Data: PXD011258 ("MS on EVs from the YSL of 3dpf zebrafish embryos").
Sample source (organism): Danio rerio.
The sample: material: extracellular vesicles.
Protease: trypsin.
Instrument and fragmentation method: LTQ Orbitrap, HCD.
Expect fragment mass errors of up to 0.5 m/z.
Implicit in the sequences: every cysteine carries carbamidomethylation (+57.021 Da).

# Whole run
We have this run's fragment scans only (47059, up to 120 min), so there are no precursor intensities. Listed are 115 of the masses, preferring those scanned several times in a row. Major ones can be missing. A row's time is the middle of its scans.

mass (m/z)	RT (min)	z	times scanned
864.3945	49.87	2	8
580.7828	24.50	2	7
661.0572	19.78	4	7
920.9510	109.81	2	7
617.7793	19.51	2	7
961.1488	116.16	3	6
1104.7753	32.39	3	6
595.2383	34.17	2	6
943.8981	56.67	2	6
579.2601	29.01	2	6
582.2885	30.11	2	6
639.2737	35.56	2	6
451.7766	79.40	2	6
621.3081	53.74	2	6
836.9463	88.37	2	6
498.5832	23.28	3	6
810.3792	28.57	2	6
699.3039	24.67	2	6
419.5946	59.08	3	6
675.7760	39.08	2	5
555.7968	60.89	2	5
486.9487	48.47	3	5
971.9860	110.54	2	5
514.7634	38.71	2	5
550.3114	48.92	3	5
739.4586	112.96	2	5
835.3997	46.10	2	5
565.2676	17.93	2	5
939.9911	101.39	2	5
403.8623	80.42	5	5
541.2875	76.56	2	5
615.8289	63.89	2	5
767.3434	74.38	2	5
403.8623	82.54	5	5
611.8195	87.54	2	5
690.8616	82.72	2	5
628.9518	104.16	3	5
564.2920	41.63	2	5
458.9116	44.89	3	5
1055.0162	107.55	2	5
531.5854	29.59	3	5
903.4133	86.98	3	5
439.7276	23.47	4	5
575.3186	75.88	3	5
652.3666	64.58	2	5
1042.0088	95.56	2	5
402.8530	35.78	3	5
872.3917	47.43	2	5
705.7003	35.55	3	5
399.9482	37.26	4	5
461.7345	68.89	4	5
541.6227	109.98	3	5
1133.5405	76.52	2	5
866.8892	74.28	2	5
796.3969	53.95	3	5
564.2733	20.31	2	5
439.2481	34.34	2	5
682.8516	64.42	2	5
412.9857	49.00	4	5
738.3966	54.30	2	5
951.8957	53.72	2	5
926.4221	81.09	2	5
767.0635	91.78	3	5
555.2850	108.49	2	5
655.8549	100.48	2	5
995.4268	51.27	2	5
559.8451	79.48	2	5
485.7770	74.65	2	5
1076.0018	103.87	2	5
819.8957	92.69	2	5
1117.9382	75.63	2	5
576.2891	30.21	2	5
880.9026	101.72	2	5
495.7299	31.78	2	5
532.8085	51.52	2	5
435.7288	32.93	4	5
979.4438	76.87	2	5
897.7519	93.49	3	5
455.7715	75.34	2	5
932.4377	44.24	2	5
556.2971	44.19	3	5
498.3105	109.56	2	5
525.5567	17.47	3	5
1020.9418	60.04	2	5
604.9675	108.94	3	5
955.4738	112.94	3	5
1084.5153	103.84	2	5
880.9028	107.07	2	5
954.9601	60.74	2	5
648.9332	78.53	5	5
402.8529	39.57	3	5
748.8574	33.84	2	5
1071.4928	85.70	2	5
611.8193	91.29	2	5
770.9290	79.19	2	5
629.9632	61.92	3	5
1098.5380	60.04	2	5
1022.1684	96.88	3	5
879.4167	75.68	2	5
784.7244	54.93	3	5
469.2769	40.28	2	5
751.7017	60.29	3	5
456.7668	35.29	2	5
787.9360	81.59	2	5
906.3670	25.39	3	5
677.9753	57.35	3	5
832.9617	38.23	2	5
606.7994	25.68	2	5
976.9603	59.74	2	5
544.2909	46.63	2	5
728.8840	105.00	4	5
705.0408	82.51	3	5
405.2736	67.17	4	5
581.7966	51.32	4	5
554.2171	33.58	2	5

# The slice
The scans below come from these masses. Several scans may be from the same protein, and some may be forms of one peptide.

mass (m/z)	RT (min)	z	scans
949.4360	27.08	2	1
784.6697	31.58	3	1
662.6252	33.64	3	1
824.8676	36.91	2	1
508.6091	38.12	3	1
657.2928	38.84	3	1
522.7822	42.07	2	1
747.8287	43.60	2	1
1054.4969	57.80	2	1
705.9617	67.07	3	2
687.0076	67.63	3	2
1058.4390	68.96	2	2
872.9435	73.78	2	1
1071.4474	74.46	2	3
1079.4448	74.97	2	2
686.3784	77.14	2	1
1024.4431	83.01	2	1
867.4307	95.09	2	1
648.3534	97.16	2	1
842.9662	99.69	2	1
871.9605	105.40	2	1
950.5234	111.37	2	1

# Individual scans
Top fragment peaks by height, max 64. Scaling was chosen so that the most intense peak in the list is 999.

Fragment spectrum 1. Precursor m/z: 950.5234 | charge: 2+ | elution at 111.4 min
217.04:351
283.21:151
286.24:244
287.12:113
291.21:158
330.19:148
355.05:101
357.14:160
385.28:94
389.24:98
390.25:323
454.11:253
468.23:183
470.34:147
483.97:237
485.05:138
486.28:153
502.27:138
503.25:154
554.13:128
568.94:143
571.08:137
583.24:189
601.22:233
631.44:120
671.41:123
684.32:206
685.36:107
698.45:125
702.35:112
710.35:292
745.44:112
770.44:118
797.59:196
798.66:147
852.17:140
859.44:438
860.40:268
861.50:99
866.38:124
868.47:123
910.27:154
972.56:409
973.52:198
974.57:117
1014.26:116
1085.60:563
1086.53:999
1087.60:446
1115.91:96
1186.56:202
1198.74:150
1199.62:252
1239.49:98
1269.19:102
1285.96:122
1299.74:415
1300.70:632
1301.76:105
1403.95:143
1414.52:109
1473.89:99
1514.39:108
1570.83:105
Ranking:
* SEIGDVTILINNAGIVSGK | 99%
Ion assignments:
217.04  b2
291.21  y3
330.19  b3
390.25  y4
486.28  y5-NH3
502.27  b5
503.25  y5
583.24  b6-H2O
601.22  b6
631.44  y7
684.32  b7-H2O
685.36  b7-H2O 13C
702.35  b7
745.44  y8
859.44  y9
860.40  y9 13C
972.56  y10
973.52  y10 13C
1085.60  y11
1198.74  y12
1299.74  y13
1570.83  y16

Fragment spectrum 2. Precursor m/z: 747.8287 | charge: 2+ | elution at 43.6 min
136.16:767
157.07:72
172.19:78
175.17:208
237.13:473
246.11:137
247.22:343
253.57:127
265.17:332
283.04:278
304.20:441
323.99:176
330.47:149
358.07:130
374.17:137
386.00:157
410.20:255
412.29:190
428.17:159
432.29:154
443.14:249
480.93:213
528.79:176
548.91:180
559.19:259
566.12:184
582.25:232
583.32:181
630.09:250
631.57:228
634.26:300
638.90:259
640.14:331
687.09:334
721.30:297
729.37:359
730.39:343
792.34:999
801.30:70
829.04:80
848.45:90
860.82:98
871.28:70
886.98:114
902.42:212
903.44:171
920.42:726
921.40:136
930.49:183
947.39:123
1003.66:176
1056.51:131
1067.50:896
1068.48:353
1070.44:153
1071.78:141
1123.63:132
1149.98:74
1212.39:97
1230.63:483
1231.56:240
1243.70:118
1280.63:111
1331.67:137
Ranking:
* YTYFQASSDQER | 99%
Ion assignments:
157.07  y1-H2O
175.17  y1
237.13  a2
265.17  b2
304.20  y2
410.20  b3-H2O
428.17  b3
432.29  y3
634.26  y5
721.30  y6
792.34  y7
902.42  y8-H2O
920.42  y8
921.40  y8 13C
930.49  b8-H2O
1067.50  y9
1068.48  y9 13C
1230.63  y10
1231.56  y10 13C
1331.67  y11

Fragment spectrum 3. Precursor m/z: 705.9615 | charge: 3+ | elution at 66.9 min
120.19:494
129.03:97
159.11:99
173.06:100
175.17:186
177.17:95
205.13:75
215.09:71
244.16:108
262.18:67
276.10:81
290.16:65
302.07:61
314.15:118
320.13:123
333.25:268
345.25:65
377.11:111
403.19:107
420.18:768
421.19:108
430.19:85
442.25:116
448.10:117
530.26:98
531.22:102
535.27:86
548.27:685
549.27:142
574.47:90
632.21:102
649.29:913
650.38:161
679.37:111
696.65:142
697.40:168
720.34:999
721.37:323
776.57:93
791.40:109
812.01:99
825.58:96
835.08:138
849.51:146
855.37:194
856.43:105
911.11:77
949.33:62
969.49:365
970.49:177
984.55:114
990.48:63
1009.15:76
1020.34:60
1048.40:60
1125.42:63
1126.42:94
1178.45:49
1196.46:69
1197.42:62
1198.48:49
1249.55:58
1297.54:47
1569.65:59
Ranking:
* M[+15.9949]ATQSDLMELEMAM[+15.9949]DPDR | 98%
Ion assignments:
120.19  a1
175.17  y1
290.16  y2
302.07  b3-H2O
320.13  b3
420.18  a4
430.19  b4-H2O
535.27  b5
632.21  b6-H2O or y5-NH3
649.29  y5
650.38  y5 13C
720.34  y6
721.37  y6 13C
791.40  y13 2+
835.08  y14 2+
949.33  y16 2+

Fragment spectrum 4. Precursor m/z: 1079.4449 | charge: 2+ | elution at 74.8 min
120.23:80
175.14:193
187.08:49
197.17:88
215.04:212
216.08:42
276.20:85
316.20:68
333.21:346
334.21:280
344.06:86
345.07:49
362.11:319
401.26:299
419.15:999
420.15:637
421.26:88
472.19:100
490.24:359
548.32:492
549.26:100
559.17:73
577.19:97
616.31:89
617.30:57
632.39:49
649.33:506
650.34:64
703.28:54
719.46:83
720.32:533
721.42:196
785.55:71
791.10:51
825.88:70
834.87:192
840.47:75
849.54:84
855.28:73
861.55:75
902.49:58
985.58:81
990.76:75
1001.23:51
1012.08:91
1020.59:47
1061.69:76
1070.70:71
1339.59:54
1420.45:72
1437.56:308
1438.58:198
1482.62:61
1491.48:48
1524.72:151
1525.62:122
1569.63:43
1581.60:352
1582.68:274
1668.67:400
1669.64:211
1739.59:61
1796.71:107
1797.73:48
Compared with scan 3, the neutral mass is about 42.01 Da heavier. Shared peaks include that scan's y1, y5, y6 and y14 2+. Moved by the same mass: scan 3's b3 to 362.11, b5 to 577.19.
Ranking:
* [+42.0106]-M[+15.9949]ATQSDLMELEMAM[+15.9949]DPDR | 85%
Ion assignments:
175.14  y1
344.06  b3-H2O
362.11  b3
472.19  b4-H2O
490.24  b4
559.17  b5-H2O
577.19  b5
649.33  y5
650.34  y5 13C
703.28  y6-NH3
720.32  y6
721.42  y6 13C
825.88  y14-H2O 2+
834.87  y14 2+
1420.45  b12-H2O
1491.48  b13-H2O
1581.60  y13
1582.68  y13 13C
1668.67  y14
1669.64  y14 13C
1796.71  y15
1797.73  y15 13C

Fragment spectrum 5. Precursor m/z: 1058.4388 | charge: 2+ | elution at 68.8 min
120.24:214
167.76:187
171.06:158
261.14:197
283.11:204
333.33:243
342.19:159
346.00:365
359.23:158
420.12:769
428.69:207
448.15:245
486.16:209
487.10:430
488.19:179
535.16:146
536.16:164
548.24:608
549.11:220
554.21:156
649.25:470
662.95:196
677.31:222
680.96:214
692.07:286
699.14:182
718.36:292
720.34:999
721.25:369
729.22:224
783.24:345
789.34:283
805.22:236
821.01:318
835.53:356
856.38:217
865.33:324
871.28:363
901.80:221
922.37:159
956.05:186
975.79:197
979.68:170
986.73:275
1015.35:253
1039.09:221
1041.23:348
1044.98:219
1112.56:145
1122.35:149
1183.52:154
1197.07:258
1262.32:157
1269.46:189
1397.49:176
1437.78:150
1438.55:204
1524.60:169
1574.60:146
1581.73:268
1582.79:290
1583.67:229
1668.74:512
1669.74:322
Ranking:
* M[+15.9949]ATQSDLM[+15.9949]ELEMAMDPDR | 45%
* M[+15.9949]ATQSDLMELEMAM[+15.9949]DPDR | 45%
Positional isomers that this scan does not fully resolve.
Ion assignments (best match):
120.24  a1
448.15  b4
535.16  b5
677.31  y11 2+
835.53  y7
1581.73  y13
1582.79  y13 13C
1668.74  y14
1669.74  y14 13C

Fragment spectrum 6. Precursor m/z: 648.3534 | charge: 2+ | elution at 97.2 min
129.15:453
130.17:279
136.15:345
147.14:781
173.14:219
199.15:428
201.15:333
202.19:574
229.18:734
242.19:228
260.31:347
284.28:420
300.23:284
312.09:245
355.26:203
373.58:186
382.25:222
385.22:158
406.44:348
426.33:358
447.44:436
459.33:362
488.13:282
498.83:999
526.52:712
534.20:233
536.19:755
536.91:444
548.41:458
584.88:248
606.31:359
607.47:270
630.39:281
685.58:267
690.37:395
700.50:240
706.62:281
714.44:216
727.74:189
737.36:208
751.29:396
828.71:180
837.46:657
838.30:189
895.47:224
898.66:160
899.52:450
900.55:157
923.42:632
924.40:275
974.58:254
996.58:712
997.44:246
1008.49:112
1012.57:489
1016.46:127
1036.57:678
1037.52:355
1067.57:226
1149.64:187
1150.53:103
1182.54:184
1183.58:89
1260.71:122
Ranking:
* [-17.0265]-QLPHFTSELIK | 99%
Ion assignments:
129.15  y1-H2O
147.14  y1
242.19  y2-H2O
260.31  y2
355.26  y3-H2O
459.33  b4
606.31  b5
690.37  y6
837.46  y7
838.30  y7 13C
895.47  a8
923.42  b8
924.40  b8 13C
974.58  y8
1008.49  a9
1036.57  b9
1037.52  b9 13C
1149.64  b10
1150.53  b10 13C

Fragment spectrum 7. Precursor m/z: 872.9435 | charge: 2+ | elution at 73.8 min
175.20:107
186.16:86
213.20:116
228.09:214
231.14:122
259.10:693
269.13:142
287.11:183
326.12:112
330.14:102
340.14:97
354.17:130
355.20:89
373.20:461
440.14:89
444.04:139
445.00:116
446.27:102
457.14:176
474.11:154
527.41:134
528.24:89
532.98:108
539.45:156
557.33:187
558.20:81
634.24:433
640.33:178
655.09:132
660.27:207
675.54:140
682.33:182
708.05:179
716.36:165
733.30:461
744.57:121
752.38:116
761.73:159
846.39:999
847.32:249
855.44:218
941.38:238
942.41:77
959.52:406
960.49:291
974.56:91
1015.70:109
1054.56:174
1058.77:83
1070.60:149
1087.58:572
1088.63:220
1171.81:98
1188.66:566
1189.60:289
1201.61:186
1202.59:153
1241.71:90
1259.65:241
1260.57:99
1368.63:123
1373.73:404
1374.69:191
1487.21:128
Ranking:
* EEINATQIIVCTPEK | 99%
Ion assignments:
231.14  a2
259.10  b2
354.17  b3-H2O
373.20  y3
474.11  y4
557.33  b5
558.20  b5 13C
634.24  y5
640.33  b6-H2O
716.36  y6-NH3
733.30  y6
846.39  y7
847.32  y7 13C
959.52  y8
960.49  y8 13C
1070.60  y9-NH3
1087.58  y9
1088.63  y9 13C
1188.66  y10
1189.60  y10 13C
1259.65  y11
1260.57  y11 13C
1373.73  y12
1374.69  y12 13C

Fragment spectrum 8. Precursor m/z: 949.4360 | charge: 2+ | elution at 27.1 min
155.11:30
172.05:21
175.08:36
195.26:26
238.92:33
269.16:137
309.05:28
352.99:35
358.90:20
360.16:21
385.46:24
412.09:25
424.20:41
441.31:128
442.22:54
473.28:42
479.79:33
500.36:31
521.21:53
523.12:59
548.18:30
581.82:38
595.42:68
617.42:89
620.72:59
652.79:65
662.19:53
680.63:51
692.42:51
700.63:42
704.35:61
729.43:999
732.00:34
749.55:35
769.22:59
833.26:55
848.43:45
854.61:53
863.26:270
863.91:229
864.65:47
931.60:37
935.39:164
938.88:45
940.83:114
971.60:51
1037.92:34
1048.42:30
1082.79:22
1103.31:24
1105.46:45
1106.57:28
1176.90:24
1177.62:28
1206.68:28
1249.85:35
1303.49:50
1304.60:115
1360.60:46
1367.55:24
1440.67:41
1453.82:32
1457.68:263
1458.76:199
Ranking:
* GDPGNPGPTGISGSSGSP[+15.9949]GQR | 90%
Ion assignments:
155.11  b2-H2O
175.08  y1
360.16  y3
424.20  b5-NH3
441.31  b5
473.28  y4
521.21  b6-NH3
595.42  b7
617.42  y6
692.42  b8
704.35  y7
729.43  y16 2+
848.43  y9
863.91  y19 2+
935.39  y10
940.83  p-H2O 2+
1177.62  b14-NH3
1206.68  y13
1457.68  y16
1458.76  y16 13C

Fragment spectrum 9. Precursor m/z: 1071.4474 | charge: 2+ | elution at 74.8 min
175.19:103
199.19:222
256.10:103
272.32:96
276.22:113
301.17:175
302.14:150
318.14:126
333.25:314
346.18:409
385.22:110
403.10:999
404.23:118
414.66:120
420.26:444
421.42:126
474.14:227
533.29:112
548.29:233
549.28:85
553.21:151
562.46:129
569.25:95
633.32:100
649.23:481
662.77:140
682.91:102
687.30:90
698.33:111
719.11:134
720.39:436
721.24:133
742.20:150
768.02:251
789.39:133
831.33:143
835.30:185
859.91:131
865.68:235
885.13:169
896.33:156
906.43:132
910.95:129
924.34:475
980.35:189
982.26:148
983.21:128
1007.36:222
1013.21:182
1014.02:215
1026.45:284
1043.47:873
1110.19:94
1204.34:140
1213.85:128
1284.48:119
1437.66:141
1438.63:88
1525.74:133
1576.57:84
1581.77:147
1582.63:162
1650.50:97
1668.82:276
Ranking:
* [+42.0106]-MATQSDLM[+15.9949]ELEMAMDPDR | 30%
* [+42.0106]-MATQSDLMELEMAM[+15.9949]DPDR | 25%
* [+42.0106]-MATQSDLMELEMAMDP[+15.9949]DR | 25%
* [+42.0106]-MATQSDLMELEM[+15.9949]AMDPDR | 10%
Positional isomers that this scan does not fully resolve.
Ion assignments (best match):
175.19  y1
318.14  a3
346.18  b3
474.14  b4
533.29  a5
633.32  y5
687.30  y6-NH3
789.39  b7
835.30  y7
1581.77  y13
1582.63  y13 13C
1668.82  y14

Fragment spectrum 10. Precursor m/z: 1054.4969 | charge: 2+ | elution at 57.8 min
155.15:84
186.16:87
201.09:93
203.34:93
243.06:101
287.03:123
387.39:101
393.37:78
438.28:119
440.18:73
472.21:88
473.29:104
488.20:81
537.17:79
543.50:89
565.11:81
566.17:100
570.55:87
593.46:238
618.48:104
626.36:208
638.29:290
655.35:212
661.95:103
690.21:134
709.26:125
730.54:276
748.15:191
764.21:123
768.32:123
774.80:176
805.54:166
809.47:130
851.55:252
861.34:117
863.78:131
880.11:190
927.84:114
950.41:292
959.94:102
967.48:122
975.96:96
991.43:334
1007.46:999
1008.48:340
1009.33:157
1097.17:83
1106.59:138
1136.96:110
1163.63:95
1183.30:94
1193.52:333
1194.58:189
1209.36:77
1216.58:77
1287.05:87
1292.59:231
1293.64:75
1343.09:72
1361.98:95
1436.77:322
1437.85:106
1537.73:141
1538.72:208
Ranking:
* NANGDVTGSVSVGPSQAEGFSK | 99%
Ion assignments:
186.16  b2
438.28  y4
472.21  b5
638.29  y6
655.35  b7-NH3
950.41  y9
1007.46  y10
1008.48  y10 13C
1106.59  y11
1193.52  y12
1194.58  y12 13C
1292.59  y13
1293.64  y13 13C
1436.77  y15
1437.85  y15 13C
1537.73  y16

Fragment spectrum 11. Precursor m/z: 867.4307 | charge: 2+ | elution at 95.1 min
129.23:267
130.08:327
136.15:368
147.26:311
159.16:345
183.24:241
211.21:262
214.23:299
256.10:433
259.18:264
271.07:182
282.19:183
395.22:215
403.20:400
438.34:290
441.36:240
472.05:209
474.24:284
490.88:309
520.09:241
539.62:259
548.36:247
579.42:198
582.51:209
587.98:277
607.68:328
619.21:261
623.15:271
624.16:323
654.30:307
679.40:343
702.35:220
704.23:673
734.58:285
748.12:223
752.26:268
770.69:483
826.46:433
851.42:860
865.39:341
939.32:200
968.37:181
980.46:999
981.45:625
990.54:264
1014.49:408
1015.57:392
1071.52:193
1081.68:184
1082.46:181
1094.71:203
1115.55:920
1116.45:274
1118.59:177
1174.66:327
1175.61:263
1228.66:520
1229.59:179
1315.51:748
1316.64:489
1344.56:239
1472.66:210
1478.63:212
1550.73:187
Ranking:
* ALAYSLTYFTEANGGR | 99%
Ion assignments:
136.15  immonium Y
214.23  y2-H2O
256.10  b3
271.07  y3-H2O
403.20  y4
474.24  y5
619.21  b6
702.35  b7-H2O
704.23  y7
851.42  y8
1014.49  y9
1115.55  y10
1116.45  y10 13C
1228.66  y11
1229.59  y11 13C
1315.51  y12
1316.64  y12 13C
1478.63  y13

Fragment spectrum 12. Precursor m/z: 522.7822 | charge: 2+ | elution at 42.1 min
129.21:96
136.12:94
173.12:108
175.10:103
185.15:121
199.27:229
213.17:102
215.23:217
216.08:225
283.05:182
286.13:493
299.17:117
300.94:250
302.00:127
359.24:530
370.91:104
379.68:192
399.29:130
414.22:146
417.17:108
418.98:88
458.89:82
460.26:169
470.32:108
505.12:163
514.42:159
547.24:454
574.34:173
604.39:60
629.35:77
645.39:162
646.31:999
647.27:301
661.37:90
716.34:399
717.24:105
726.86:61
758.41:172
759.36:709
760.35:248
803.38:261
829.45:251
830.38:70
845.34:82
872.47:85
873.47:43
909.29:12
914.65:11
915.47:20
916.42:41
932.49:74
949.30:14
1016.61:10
Ranking:
* GDIIVSTPDK | 99%
Ion assignments:
173.12  b2
286.13  b3
359.24  y3
399.29  b4
460.26  y4
470.32  a5
547.24  y5
629.35  y6-NH3
646.31  y6
647.27  y6 13C
759.36  y7
760.35  y7 13C
872.47  y8
873.47  y8 13C

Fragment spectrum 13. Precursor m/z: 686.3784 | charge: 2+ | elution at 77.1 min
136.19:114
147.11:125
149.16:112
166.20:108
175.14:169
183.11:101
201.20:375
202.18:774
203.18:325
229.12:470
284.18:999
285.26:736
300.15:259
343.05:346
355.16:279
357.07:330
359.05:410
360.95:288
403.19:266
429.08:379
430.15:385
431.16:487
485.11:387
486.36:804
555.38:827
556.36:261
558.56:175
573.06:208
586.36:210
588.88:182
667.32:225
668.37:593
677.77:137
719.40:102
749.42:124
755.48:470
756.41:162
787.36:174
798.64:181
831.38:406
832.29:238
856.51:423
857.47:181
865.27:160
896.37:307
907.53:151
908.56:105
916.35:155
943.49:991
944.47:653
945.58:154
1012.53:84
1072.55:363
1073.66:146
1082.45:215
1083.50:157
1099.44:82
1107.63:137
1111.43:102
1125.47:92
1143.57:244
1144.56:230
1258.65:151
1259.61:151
Ranking:
* LDAESTSLPLAVR | 99%
Ion assignments:
175.14  y1
201.20  a2
229.12  b2
300.15  b3
429.08  b4
555.38  y5
556.36  y5 13C
668.37  y6
755.48  y7
756.41  y7 13C
856.51  y8
857.47  y8 13C
896.37  b9-H2O
943.49  y9
944.47  y9 13C
1072.55  y10
1073.66  y10 13C
1143.57  y11
1258.65  y12
1259.61  y12 13C

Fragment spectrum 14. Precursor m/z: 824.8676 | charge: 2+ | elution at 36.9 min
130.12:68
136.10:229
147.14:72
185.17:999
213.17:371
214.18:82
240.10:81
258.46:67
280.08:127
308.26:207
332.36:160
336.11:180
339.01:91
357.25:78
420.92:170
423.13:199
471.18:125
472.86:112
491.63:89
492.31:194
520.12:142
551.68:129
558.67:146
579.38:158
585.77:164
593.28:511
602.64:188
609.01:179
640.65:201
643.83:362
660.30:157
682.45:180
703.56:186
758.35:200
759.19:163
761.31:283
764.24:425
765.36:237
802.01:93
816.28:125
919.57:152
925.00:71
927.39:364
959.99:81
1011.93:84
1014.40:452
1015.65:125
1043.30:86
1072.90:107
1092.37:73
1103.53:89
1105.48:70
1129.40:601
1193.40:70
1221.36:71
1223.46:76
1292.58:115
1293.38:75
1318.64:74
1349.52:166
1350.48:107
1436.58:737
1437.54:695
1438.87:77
Ranking:
* LVSGYDSYGNTCGQK | 99%
Ion assignments:
130.12  y1-NH3
136.10  immonium Y
147.14  y1
185.17  a2
213.17  b2
332.36  y3
357.25  b4
492.31  y4 or a5
520.12  b5
593.28  y5
764.24  y7
765.36  y7 13C
927.39  y8
1014.40  y9
1129.40  y10
1292.58  y11
1349.52  y12
1350.48  y12 13C
1436.58  y13
1437.54  y13 13C

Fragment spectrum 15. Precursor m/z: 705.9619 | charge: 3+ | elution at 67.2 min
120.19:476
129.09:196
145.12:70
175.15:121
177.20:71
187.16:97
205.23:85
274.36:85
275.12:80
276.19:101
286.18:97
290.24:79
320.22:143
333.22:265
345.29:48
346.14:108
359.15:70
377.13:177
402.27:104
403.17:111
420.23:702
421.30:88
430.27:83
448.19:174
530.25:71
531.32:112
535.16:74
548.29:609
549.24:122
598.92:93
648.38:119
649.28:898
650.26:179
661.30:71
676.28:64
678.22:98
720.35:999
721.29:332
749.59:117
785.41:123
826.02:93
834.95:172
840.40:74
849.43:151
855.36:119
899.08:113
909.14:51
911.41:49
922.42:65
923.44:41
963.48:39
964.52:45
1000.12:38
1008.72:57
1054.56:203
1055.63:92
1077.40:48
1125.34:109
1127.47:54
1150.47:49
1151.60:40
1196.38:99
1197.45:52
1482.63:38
The same precursor as scan 3 and at about the same time. Shared peaks include that scan's b3, b5, y1, y2, y5, y6 and y14 2+.
Ranking:
* M[+15.9949]ATQSDLMELEMAM[+15.9949]DPDR | 85%
Ion assignments:
120.19  a1
175.15  y1
290.24  y2
320.22  b3
420.23  a4
430.27  b4-H2O
448.19  b4
535.16  b5
649.28  y5
720.35  y6
721.29  y6 13C
826.02  y14-H2O 2+
834.95  y14 2+
899.08  y15 2+

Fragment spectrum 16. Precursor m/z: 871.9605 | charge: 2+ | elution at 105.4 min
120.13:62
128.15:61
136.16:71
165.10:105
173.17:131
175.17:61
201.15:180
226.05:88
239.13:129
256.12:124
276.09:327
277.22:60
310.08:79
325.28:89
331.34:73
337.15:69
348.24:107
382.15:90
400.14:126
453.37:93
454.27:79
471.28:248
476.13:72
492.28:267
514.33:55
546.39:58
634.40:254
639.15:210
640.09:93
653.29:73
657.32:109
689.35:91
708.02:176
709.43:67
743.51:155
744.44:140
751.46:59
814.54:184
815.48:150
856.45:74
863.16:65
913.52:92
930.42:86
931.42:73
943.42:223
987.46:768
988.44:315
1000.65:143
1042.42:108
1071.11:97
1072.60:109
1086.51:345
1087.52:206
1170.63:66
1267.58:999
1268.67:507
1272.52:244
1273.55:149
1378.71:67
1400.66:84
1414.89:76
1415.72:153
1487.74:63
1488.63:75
Ranking:
* SLFQPQVSFYNTLAK | 99%
Ion assignments:
120.13  immonium F
136.16  immonium Y
173.17  a2
201.15  b2
331.34  y3
348.24  b3
476.13  b4
546.39  y5
634.40  y11 2+
689.35  y12-H2O 2+
709.43  y6
856.45  y7
863.16  p-H2O 2+
943.42  y8
1042.42  y9
1170.63  y10
1267.58  y11
1268.67  y11 13C
1378.71  y12-NH3

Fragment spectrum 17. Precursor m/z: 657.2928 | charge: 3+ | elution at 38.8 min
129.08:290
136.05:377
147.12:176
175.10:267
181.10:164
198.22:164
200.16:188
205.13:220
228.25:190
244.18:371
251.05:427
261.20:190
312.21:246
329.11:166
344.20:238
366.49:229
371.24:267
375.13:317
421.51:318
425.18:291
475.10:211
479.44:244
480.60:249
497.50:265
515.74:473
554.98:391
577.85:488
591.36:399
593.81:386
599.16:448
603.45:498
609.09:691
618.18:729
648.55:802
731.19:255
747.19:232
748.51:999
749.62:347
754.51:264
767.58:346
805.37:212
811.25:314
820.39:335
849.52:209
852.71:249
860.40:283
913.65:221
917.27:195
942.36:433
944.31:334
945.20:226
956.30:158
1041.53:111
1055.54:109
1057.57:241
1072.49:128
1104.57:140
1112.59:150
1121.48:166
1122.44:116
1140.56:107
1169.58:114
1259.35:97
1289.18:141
Ranking:
* MTQNPNYYNLQGM[+15.9949]SHR | 99%
Ion assignments:
136.05  immonium Y
175.10  y1
200.16  y3 2+
205.13  a2
312.21  y2
366.49  y6 2+
475.10  b4
554.98  b9-H2O 2+
603.45  y5
731.19  y6
748.51  y12 2+
805.37  y13 2+
849.52  b7
860.40  y14-H2O 2+
1121.48  y9
1122.44  y9 13C

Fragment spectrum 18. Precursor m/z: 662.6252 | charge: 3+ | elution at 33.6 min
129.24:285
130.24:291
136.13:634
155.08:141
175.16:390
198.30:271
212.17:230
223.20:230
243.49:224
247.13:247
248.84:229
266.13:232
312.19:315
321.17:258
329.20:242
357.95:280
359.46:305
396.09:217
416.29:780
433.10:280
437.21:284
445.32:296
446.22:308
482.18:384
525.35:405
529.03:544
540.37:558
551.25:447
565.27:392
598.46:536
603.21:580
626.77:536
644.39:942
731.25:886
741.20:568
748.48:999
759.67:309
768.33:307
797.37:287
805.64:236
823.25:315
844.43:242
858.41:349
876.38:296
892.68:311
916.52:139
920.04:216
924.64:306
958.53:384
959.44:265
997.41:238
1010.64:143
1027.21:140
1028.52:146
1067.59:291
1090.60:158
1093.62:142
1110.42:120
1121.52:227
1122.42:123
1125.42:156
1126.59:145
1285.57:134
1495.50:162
Compared with scan 17, the neutral mass is about 16.00 Da heavier. Shared peaks include scan 17's y1, y2, y5, y6, y9, y12 2+ and y13 2+.
Ranking:
* M[+15.9949]TQNPNYYNLQGM[+15.9949]SHR | 99%
Ion assignments:
136.13  immonium Y
175.16  y1
312.19  y2
603.21  y5
731.25  y6
748.48  y12 2+
805.64  y13 2+
844.43  y7
920.04  y15 2+
958.53  y8
959.44  y8 13C
1028.52  b8
1121.52  y9
1122.42  y9 13C
1495.50  y12

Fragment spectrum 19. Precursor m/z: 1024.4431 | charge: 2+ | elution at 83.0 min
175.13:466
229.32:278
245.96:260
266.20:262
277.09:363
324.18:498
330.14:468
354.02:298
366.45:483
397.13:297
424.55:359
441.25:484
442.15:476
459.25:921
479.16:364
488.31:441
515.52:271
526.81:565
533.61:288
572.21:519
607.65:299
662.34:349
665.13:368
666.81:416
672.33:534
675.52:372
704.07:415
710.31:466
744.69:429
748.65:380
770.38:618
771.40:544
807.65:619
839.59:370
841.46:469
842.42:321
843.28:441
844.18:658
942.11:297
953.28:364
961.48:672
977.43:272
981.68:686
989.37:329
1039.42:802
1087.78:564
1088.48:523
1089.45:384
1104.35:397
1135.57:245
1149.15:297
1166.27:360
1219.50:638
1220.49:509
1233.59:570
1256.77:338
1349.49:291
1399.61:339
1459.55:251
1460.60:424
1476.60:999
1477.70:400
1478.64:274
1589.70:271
Ranking:
* SNQEIQEMCSAYQNAFK | 99%
Ion assignments:
330.14  b3
441.25  b4-H2O
459.25  b4
479.16  y4
572.21  b5
672.33  a6
770.38  y6
841.46  y7
842.42  y7 13C
1088.48  y9
1089.45  y9 13C
1219.50  y10
1220.49  y10 13C
1459.55  y12-NH3
1476.60  y12
1477.70  y12 13C
1589.70  y13

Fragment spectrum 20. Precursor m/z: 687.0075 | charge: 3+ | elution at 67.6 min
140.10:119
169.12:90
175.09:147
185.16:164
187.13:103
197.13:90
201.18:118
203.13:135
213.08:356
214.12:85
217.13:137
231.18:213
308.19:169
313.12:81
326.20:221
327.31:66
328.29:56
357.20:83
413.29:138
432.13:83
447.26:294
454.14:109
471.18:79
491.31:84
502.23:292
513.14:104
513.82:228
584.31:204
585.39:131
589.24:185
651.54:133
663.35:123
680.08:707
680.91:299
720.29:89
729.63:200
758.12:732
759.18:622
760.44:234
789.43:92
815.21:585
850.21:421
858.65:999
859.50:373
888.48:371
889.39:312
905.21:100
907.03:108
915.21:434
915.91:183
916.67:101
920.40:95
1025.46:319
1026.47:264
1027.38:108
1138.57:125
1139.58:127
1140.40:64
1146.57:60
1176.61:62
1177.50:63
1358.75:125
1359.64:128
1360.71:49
Ranking:
* ETLSNGVGYLHEGLSPTER | 99%
Ion assignments:
175.09  y1
203.13  a2 or y3 2+
213.08  b2-H2O
231.18  b2
326.20  b3-H2O
413.29  b4-H2O
502.23  y4
513.14  y9 2+
584.31  b6-H2O
589.24  y5
651.54  y11 2+
680.08  y12 2+
729.63  y13 2+
758.12  y14 2+
815.21  y15 2+
858.65  y16 2+
888.48  y8
915.21  y17 2+
1025.46  y9
1026.47  y9 13C
1138.57  y10
1358.75  y12
1359.64  y12 13C

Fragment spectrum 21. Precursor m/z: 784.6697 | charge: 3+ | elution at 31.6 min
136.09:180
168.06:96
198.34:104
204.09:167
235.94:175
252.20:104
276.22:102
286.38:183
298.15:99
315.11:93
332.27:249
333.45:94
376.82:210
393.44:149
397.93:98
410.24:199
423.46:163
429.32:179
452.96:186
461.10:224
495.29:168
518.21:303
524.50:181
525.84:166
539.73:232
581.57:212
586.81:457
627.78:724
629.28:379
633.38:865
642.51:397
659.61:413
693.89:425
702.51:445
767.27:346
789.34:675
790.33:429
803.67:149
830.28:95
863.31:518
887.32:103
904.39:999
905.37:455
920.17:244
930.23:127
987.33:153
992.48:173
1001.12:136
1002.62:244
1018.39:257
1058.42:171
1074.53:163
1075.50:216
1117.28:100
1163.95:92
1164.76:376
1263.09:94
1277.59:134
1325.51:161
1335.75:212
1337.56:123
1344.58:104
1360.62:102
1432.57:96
Ranking:
* GYRGENGEEGDNGLDGVDGEQGK | 99%
Ion assignments:
136.09  immonium Y
204.09  y2
315.11  y3-NH3
332.27  y3
452.96  y9 2+
461.10  y4
518.21  y5
633.38  y6
789.34  y8
790.33  y8 13C
863.31  b8
904.39  y9
905.37  y9 13C
992.48  b9
1074.53  y11
1360.62  y14

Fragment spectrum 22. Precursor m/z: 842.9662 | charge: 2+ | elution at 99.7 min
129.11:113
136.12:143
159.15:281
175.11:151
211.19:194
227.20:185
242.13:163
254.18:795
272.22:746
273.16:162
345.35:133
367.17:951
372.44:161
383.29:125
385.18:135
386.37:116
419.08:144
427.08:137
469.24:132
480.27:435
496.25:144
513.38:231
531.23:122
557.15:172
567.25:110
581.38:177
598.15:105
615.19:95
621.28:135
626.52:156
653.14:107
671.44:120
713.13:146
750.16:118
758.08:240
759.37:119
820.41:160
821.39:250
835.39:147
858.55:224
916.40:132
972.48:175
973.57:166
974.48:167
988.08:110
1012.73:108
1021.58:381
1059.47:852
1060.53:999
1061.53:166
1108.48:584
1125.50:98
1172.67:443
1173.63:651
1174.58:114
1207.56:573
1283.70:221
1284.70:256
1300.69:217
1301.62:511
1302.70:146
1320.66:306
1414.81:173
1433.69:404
Ranking:
* TGLLQLSDVQVADVAR | 99%
Ion assignments:
159.15  b2
175.11  y1
254.18  b3-H2O
272.22  b3
345.35  y3
385.18  b4
496.25  b5-NH3
513.38  b5
531.23  y5
626.52  b6
972.48  y9
1059.47  y10
1172.67  y11
1283.70  y12-NH3
1300.69  y12

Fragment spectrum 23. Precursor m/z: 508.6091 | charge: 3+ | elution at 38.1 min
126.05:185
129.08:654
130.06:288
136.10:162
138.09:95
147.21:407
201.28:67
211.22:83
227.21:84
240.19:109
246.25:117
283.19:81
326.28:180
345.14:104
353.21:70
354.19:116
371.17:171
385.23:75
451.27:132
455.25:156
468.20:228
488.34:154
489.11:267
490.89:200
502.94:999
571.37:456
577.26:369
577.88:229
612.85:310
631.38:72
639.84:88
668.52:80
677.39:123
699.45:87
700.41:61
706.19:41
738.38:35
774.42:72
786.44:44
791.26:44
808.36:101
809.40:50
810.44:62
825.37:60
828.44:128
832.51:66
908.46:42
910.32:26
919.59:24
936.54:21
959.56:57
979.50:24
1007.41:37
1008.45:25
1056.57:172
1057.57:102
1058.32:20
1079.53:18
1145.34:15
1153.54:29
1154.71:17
Ranking:
* [+42.0106]-KEAPPMEKPEVVK | 85%
Ion assignments:
129.08  y1-H2O
147.21  y1
246.25  y2
283.19  b5 2+ or b2-NH3
345.14  y3
353.21  b3-H2O
354.19  b3-NH3
371.17  b3
385.23  y10 3+
451.27  b4-NH3
468.20  b4
502.94  p-H2O 3+
571.37  y5
577.26  y10 2+
612.85  y11 2+
639.84  b11 2+
668.52  y12-H2O 2+
677.39  y12 2+
699.45  y6
808.36  b7-NH3
809.40  b7-NH3 13C
810.44  y7-H2O
825.37  b7
828.44  y7
959.56  y8
1056.57  y9
1057.57  y9 13C
1153.54  y10
1154.71  y10 13C

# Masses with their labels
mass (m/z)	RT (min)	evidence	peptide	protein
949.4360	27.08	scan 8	GDPGNPGPTGISGSSGSP[+15.9949]GQR	col6a4a
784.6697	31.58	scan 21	GYRGENGEEGDNGLDGVDGEQGK	col6a4a
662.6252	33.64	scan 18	M[+15.9949]TQNPNYYNLQGM[+15.9949]SHR	snrnp200
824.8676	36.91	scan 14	LVSGYDSYGNTCGQK	slc44a1a
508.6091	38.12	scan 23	[+42.0106]-KEAPPMEKPEVVK	rps15
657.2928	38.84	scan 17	MTQNPNYYNLQGM[+15.9949]SHR	snrnp200
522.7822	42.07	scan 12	GDIIVSTPDK	snrnp200
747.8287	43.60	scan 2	YTYFQASSDQER	sec24c
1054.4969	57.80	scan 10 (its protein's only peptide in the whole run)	NANGDVTGSVSVGPSQAEGFSK	sgcg (rests on one peptide)
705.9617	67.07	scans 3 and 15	M[+15.9949]ATQSDLMELEMAM[+15.9949]DPDR	ctnnb1
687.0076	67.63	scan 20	ETLSNGVGYLHEGLSPTER	snrnp200
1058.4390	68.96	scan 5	M[+15.9949]ATQSDLM[+15.9949]ELEMAMDPDR (site uncertain)	ctnnb1
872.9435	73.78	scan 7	EEINATQIIVCTPEK	snrnp200
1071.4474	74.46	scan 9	[+42.0106]-MATQSDLM[+15.9949]ELEMAMDPDR (site uncertain)	ctnnb1
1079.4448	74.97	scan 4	[+42.0106]-M[+15.9949]ATQSDLMELEMAM[+15.9949]DPDR	ctnnb1
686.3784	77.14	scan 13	LDAESTSLPLAVR	sec24c
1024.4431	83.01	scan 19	SNQEIQEMCSAYQNAFK	anxa6
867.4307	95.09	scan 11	ALAYSLTYFTEANGGR	col6a4a
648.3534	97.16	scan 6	[-17.0265]-QLPHFTSELIK	snrnp200
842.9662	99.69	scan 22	TGLLQLSDVQVADVAR	snrnp200
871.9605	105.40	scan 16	SLFQPQVSFYNTLAK	sec24c
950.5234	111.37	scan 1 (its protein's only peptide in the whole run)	SEIGDVTILINNAGIVSGK	sdr16c5a (rests on one peptide)

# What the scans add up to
- Scans 2, 13 and 16: 3 peptides of SEC24 homolog C, COPII coat complex component (sec24c, A0A0R4IAZ9). These scans cover residues 877-891, 929-940 and 1163-1175 of its 1300 residues.
- Scans 6, 7, 12, 17, 18, 20 and 22: 6 peptides of Activating signal cointegrator 1 complex subunit 3 (snrnp200, B0S754). These scans cover residues 575-589, 1418-1427, 1607-1625, 1760-1775, 1958-1968 and 1990-2005 of its 2134 residues.
- Scans 8, 11 and 21: 3 peptides of Collagen alpha-6(VI) chain (col6a4a, A0AB32TBZ3). These scans cover residues 1076-1091, 1638-1660 and 1671-1691 of its 2574 residues.